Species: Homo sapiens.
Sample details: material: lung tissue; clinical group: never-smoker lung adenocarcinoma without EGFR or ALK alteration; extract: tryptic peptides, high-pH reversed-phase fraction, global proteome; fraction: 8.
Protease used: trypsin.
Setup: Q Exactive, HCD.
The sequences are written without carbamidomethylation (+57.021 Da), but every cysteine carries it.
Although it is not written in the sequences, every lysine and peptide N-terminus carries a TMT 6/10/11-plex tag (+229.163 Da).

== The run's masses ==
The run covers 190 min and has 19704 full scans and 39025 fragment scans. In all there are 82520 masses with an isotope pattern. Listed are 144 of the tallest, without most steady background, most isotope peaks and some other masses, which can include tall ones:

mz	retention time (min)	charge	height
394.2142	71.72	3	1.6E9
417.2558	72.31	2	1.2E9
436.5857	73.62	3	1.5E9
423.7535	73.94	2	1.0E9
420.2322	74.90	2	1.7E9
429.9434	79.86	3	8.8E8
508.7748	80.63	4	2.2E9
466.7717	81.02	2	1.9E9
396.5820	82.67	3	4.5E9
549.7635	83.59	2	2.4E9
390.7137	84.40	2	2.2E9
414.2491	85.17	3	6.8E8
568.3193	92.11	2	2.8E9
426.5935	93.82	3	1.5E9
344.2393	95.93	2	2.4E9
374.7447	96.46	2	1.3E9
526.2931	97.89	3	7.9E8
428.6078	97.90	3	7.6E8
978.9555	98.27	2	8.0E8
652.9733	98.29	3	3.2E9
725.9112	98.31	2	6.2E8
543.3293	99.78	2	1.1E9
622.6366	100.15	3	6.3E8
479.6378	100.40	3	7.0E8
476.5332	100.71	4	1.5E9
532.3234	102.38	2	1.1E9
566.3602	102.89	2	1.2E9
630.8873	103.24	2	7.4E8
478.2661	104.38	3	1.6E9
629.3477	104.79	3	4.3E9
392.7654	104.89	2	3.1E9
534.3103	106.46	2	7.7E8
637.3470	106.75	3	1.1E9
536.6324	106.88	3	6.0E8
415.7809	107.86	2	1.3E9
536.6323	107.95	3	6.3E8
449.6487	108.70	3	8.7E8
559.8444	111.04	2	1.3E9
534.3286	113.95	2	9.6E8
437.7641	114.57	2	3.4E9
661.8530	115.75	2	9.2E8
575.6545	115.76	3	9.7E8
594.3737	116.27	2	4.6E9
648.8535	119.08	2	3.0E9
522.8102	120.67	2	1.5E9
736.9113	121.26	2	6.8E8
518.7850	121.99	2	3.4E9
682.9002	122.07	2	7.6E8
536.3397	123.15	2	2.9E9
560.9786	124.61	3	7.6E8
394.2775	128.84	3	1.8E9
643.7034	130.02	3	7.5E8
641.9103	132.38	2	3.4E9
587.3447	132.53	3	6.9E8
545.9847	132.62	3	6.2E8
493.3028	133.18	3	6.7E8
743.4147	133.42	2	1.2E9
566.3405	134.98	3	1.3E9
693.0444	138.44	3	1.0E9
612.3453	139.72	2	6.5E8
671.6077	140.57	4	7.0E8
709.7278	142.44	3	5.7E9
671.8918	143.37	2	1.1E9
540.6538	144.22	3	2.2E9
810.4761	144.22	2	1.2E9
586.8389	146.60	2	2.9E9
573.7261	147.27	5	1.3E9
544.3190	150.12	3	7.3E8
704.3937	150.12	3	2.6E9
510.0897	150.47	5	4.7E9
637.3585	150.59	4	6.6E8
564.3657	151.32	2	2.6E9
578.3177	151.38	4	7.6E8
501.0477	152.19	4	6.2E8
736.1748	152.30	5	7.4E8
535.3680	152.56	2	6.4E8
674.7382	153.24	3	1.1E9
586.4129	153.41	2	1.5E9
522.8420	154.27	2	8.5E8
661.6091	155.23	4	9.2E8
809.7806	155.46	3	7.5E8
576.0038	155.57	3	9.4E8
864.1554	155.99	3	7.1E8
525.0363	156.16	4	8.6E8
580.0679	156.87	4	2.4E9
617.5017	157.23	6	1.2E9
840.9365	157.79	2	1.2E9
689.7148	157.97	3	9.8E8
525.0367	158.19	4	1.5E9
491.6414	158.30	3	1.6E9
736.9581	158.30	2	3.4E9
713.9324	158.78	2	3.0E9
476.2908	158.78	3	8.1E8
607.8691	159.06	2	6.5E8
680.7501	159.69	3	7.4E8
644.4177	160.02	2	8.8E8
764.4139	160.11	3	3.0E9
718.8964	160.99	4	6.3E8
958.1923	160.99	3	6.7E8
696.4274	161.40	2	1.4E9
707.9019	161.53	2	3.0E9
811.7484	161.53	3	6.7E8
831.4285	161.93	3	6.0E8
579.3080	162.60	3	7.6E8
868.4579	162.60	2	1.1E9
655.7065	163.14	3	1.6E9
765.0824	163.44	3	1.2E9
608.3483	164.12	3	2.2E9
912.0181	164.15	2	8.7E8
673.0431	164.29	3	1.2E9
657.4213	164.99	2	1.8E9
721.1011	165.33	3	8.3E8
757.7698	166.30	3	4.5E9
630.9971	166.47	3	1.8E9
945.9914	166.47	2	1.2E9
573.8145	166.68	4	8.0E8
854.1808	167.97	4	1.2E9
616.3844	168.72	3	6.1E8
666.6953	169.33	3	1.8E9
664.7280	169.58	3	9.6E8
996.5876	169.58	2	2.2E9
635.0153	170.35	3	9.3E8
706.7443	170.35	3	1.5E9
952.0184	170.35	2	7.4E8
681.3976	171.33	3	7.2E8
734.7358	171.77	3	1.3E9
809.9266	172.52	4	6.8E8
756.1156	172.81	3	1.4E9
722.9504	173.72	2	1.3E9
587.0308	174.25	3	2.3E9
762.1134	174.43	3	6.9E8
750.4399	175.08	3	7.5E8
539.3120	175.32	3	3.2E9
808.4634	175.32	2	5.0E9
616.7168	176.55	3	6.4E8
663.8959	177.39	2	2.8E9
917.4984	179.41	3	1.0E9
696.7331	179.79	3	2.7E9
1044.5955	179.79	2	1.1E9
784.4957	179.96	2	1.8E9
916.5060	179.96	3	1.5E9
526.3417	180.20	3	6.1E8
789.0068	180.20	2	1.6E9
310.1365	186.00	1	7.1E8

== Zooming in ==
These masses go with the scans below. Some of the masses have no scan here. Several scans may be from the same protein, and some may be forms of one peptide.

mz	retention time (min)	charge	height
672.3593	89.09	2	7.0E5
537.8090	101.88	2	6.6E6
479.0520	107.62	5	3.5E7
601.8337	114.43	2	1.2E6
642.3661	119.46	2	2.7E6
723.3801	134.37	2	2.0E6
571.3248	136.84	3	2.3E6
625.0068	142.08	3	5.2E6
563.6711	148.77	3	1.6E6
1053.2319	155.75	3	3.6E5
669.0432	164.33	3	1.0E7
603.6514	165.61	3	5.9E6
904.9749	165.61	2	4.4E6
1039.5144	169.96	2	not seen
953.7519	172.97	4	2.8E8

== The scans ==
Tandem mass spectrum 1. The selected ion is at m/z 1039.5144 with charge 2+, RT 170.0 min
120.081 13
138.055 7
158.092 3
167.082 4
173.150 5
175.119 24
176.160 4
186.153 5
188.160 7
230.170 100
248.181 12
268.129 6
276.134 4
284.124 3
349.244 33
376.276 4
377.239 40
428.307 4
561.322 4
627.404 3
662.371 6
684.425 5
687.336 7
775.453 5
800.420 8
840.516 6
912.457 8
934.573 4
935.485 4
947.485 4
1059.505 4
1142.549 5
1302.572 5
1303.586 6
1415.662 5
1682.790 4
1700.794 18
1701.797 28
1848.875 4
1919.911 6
Fragment ions: 175.12 [y1]; 912.46 [y7]; 1142.55 [y9]; 1302.57 [y10]; 1415.66 [y11]; 1700.79 [y14]; 377.24 [b1]; 561.32 [b3]; 662.37 [b4]; 775.45 [b5]; 935.49 [b6]; 158.09 [y1-NH3]; 1682.79 [y14-H2O]; 349.24 [a1]; 276.13 [internal FQ]; 120.08 [imm F]; 230.17 [whole tag]; 1701.80 [y14 M+1]
Peptide call: FPSTICTESFQFLDR selected as M+1
Confidence in the match: 0.99
From: General transcription factor 3C polypeptide 1 (GTF3C1, Q12789)

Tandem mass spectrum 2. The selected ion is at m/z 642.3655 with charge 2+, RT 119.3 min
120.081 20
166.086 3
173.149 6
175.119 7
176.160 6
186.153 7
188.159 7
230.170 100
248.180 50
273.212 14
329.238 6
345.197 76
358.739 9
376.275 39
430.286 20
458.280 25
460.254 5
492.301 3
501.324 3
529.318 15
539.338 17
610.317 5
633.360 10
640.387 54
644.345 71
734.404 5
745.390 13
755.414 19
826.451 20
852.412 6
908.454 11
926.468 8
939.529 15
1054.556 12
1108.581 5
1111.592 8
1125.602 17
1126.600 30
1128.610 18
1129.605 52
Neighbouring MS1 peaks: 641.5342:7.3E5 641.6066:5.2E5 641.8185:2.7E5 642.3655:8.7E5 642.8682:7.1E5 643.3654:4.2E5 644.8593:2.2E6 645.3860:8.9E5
Fragment ions: 376.28 [y1]; 539.34 [y2]; 640.39 [y3]; 755.41 [y4]; 826.45 [y5]; 939.53 [y6]; 345.20 [b1]; 458.28 [b2]; 529.32 [b3]; 644.35 [b4]; 745.39 [b5]; 908.45 [b6]; 430.29 [a2]; 501.32 [a3]; 633.36 [prec-H2O 2+]; 230.17 [whole tag]
Peptide call: DIADTYK
Confidence in the match: 0.99
From: Inactive hydroxysteroid dehydrogenase-like protein 1 (HSDL1, Q3SXM5)

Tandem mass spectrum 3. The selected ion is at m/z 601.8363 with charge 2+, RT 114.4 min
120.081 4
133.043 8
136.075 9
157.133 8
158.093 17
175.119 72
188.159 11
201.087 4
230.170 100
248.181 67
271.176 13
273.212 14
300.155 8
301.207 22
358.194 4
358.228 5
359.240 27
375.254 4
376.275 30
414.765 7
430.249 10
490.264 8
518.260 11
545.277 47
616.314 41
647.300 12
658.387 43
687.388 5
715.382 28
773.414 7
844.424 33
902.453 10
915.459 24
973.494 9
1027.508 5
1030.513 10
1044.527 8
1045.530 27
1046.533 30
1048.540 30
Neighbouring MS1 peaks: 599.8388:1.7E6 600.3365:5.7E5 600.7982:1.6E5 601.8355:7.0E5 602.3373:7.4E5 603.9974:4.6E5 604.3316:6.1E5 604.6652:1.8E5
Fragment ions: 175.12 [y1]; 359.24 [y3]; 658.39 [y6]; 773.41 [y7]; 902.45 [y8]; 301.21 [b1]; 430.25 [b2]; 545.28 [b3]; 616.31 [b4]; 715.38 [b5]; 844.42 [b6]; 915.46 [b7]; 158.09 [y1-NH3]; 271.18 [y2-NH3]; 273.21 [a1]; 687.39 [a5]; 201.09 [internal EA]; 300.16 [internal AVE]; 230.17 [whole tag]
Peptide call: AEDAVEAIR
Confidence in the match: 0.90
From: RNA-binding protein 4B (RBM4B, Q9BQ04) (or a close relative)

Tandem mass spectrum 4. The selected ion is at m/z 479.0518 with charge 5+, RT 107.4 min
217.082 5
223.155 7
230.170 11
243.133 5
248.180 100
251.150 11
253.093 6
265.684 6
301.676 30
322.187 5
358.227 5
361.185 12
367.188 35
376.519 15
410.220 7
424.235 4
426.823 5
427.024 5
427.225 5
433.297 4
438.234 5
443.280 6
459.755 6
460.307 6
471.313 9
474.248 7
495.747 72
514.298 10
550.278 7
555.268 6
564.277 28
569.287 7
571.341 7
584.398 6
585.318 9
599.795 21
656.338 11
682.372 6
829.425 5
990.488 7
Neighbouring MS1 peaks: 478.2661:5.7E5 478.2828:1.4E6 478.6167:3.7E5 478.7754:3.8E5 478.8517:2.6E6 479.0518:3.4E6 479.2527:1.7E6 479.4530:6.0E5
Fragment ions: nothing assigned
Peptide call: no reliable match

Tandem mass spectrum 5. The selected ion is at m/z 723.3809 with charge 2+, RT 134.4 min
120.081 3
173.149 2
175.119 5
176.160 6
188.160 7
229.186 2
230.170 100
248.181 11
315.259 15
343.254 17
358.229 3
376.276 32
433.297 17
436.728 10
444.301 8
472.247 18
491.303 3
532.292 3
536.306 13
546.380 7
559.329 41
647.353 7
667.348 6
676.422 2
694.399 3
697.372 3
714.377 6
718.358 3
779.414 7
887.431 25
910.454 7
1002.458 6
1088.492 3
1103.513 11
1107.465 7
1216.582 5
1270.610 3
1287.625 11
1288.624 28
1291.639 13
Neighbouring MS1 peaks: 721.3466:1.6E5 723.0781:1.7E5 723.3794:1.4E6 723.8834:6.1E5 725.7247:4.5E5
Fragment ions: 376.28 [y1]; 536.31 [y2]; 667.35 [y3]; 887.43 [y5]; 1002.46 [y6]; 1103.51 [y7]; 343.25 [b1]; 444.30 [b2]; 559.33 [b3]; 779.41 [b5]; 910.45 [b6]; 315.26 [a1]; 714.38 [prec-H2O 2+]; 230.17 [whole tag]
Peptide call: LTDYGMCK
Confidence in the match: 0.99
From: Protein kinase C iota type (PRKCI, P41743) (or a close relative)

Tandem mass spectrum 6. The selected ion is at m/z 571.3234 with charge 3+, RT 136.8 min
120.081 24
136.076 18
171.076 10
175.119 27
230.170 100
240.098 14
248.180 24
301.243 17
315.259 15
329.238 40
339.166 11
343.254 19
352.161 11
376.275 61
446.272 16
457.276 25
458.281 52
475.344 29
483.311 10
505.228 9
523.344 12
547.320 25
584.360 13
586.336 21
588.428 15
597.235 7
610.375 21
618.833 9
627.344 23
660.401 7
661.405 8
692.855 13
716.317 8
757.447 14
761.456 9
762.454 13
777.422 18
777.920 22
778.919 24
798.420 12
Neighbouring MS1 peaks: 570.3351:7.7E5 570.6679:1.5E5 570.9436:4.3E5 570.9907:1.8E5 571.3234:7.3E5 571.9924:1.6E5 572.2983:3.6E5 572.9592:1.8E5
Fragment ions: 376.28 [y1]; 523.34 [y2]; 610.38 [y3]; 757.45 [y4]; 457.28 [y5 2+]; 627.34 [y8 2+]; 343.25 [b1]; 458.28 [b2]; 586.34 [b3]; 798.42 [b5]; 618.83 [y8-NH3 2+]; 315.26 [a1]; 120.08 [imm F]; 230.17 [whole tag]
Peptide call: LDQPDRFSFK selected as M+1
Confidence in the match: 0.99
From: General transcription factor 3C polypeptide 1 (GTF3C1, Q12789)

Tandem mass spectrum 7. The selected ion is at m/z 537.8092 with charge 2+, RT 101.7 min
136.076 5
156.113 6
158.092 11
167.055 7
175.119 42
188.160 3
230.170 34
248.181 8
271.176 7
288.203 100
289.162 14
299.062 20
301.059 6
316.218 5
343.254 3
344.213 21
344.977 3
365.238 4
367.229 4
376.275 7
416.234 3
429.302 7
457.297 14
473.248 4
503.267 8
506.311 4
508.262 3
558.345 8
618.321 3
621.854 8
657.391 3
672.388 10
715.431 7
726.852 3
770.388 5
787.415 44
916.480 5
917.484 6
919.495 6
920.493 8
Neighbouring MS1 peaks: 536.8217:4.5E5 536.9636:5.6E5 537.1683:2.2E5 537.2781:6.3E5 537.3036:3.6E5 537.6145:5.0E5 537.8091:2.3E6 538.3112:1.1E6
Fragment ions: 175.12 [y1]; 288.20 [y2]; 618.32 [y5]; 344.21 [b1]; 457.30 [b2]; 558.35 [b3]; 672.39 [b4]; 787.42 [b5]; 158.09 [y1-NH3]; 271.18 [y2-NH3]; 770.39 [b5-NH3]; 316.22 [a1]; 429.30 [a2]; 230.17 [whole tag]
Peptide call: NITNDLR
Confidence in the match: 0.55
Runners-up: NITNDIR (prob. 0.30)
The sequence fits with Ile and with Leu.
From: General transcription factor 3C polypeptide 1 (GTF3C1, Q12789) (or a close relative)

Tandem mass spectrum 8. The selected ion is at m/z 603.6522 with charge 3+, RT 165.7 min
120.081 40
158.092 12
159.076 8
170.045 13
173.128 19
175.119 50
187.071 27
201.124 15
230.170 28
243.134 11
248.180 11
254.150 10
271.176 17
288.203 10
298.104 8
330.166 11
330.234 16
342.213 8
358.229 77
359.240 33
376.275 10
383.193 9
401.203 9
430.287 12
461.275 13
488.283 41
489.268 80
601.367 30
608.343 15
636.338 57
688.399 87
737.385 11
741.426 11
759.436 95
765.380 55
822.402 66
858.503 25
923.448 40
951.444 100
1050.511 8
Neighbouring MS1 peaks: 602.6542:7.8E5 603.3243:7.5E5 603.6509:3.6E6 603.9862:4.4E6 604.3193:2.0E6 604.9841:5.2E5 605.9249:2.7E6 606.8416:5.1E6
Fragment ions: 175.12 [y1]; 288.20 [y2]; 359.24 [y3]; 488.28 [y4]; 601.37 [y5]; 688.40 [y6]; 759.44 [y7]; 858.50 [y8]; 358.23 [b1]; 489.27 [b2]; 636.34 [b3]; 765.38 [b4]; 822.40 [b5]; 951.44 [b6]; 1050.51 [b7]; 158.09 [y1-NH3]; 271.18 [y2-NH3]; 342.21 [y3-NH3]; 741.43 [y7-H2O]; 330.23 [a1]; 461.28 [a2]; 608.34 [a3]; 737.39 [a4]; 923.45 [a6]; 159.08 [internal AS]; 173.13 [internal SL-CO]; 187.07 [internal EG]; 201.12 [internal SL]; 243.13 [internal LE]; 330.17 [internal SLE]; 401.20 [internal ASLE]; 120.08 [imm F]; 230.17 [whole tag]
Peptide call: QMFEGEVASLEALR
Confidence in the match: 0.99
From: Fructosamine-3-kinase (FN3K, Q9H479)

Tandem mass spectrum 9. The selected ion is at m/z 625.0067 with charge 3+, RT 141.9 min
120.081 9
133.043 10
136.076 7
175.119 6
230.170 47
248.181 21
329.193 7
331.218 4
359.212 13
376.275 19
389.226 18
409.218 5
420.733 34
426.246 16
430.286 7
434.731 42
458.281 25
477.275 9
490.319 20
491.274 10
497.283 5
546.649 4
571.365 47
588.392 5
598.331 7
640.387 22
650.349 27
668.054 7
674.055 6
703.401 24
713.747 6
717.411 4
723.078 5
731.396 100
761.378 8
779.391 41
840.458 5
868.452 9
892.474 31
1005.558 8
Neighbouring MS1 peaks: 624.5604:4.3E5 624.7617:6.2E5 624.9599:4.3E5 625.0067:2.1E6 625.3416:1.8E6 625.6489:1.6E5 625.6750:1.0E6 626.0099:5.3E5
Fragment ions: 376.28 [y1]; 490.32 [y2]; 650.35 [y3]; 779.39 [y4]; 892.47 [y5]; 1005.56 [y6]; 359.21 [b1]; 458.28 [b2]; 571.37 [b3]; 731.40 [b4]; 868.45 [b5]; 434.73 [b5 2+]; 491.27 [b6 2+]; 761.38 [y4-H2O]; 331.22 [a1]; 430.29 [a2]; 703.40 [a4]; 840.46 [a5]; 133.04 [imm C(cam)]; 230.17 [whole tag]
Peptide call: EVLCHLIECNK
Confidence in the match: 0.99
From: Metalloendopeptidase OMA1, mitochondrial (OMA1, Q96E52)

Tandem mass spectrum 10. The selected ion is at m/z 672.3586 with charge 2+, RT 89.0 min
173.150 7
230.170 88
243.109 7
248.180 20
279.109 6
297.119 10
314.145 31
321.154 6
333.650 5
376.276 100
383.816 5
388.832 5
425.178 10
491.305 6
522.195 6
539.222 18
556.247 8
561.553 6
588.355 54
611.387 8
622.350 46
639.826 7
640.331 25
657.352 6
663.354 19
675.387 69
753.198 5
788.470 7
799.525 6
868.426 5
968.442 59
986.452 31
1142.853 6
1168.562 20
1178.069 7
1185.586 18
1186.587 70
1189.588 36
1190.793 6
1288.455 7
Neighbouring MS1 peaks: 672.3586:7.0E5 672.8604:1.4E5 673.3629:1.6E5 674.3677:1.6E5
Fragment ions: nothing assigned
Peptide call: unknown

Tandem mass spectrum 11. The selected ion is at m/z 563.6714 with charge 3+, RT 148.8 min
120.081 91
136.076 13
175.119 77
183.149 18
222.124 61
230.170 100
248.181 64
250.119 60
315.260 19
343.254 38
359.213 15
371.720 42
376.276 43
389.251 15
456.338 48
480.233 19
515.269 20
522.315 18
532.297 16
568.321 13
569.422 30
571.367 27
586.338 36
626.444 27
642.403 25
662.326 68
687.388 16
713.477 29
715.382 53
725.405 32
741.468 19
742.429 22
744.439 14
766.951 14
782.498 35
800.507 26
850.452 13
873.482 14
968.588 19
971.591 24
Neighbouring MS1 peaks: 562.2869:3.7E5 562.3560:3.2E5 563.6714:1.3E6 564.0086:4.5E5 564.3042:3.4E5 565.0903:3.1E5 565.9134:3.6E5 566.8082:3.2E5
Fragment ions: 175.12 [y1]; 532.30 [y5]; 742.43 [y7]; 371.72 [y7 2+]; 343.25 [b1]; 456.34 [b2]; 569.42 [b3]; 626.44 [b4]; 713.48 [b5]; 800.51 [b6]; 515.27 [y5-NH3]; 725.41 [y7-NH3]; 782.50 [b6-H2O]; 315.26 [a1]; 568.32 [internal PLSGGR]; 120.08 [imm F]; 230.17 [whole tag]
Peptide call: ILIGSSFPLSGGRR
Confidence in the match: 0.99
From: Protein-arginine deiminase type-2 (PADI2, Q9Y2J8)

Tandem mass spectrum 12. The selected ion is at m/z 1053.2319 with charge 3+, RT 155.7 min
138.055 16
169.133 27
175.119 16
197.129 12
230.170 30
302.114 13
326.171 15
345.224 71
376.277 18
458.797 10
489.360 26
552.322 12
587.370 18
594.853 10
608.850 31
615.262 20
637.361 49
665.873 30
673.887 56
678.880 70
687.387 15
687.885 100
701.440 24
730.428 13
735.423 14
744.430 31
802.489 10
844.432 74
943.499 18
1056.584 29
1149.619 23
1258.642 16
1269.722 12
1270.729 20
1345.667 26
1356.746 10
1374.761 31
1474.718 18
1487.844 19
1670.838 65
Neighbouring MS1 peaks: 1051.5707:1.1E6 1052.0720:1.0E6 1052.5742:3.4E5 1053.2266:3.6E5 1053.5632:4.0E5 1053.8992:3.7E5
Fragment ions: 175.12 [y1]; 345.22 [y3]; 844.43 [y7]; 943.50 [y8]; 1056.58 [y9]; 1258.64 [y11]; 1345.67 [y12]; 1474.72 [y13]; 1670.84 [y15]; 458.80 [b4 2+]; 608.85 [b7 2+]; 637.36 [b8 2+]; 1374.76 [b9]; 687.89 [b9 2+]; 1487.84 [b10]; 744.43 [b10 2+]; 1356.75 [b9-H2O]; 678.88 [b9-H2O 2+]; 735.42 [b10-H2O 2+]; 169.13 [internal PV-CO]; 197.13 [internal PV]; 302.11 [internal WD]; 326.17 [internal PVE]; 615.26 [internal PVESSD]; 230.17 [whole tag]
Peptide call: TKVENGEGTIPVESSDIVPTWDGIR
Confidence in the match: 0.99
From: Double-stranded RNA-specific adenosine deaminase (ADAR, P55265)

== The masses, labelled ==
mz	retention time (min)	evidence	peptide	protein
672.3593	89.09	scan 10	unknown	-
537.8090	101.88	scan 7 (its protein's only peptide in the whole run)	NITNDLR (I or L uncertain)	GTF3C1 (or a close relative) (rests on one peptide)
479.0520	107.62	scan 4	unknown	-
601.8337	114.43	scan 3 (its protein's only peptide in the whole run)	AEDAVEAIR	RBM4B (or a close relative) (rests on one peptide)
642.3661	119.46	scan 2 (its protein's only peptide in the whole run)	DIADTYK	HSDL1 (rests on one peptide)
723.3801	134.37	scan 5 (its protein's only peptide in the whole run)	LTDYGMCK	PRKCI (or a close relative) (rests on one peptide)
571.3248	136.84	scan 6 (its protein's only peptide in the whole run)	LDQPDRFSFK selected as M+1	GTF3C1 (rests on one peptide)
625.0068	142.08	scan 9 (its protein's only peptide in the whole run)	EVLCHLIECNK	OMA1 (rests on one peptide)
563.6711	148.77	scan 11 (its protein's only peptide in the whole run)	ILIGSSFPLSGGRR	PADI2 (rests on one peptide)
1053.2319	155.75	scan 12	TKVENGEGTIPVESSDIVPTWDGIR	ADAR
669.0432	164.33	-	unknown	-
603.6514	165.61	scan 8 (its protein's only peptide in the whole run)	QMFEGEVASLEALR	FN3K (rests on one peptide)
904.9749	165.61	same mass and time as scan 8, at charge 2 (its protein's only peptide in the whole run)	QMFEGEVASLEALR	FN3K (rests on one peptide)
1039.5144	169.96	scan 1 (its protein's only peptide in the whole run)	FPSTICTESFQFLDR selected as M+1	GTF3C1 (rests on one peptide)
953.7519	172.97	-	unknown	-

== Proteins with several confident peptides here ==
- Scans 1, 6 and 7: 3 peptides of General transcription factor 3C polypeptide 1 (GTF3C1, Q12789). These scans cover residues 122-128, 1515-1529 and 1536-1545 of its 2109 residues. 1 of the peptides could also come from a close relative.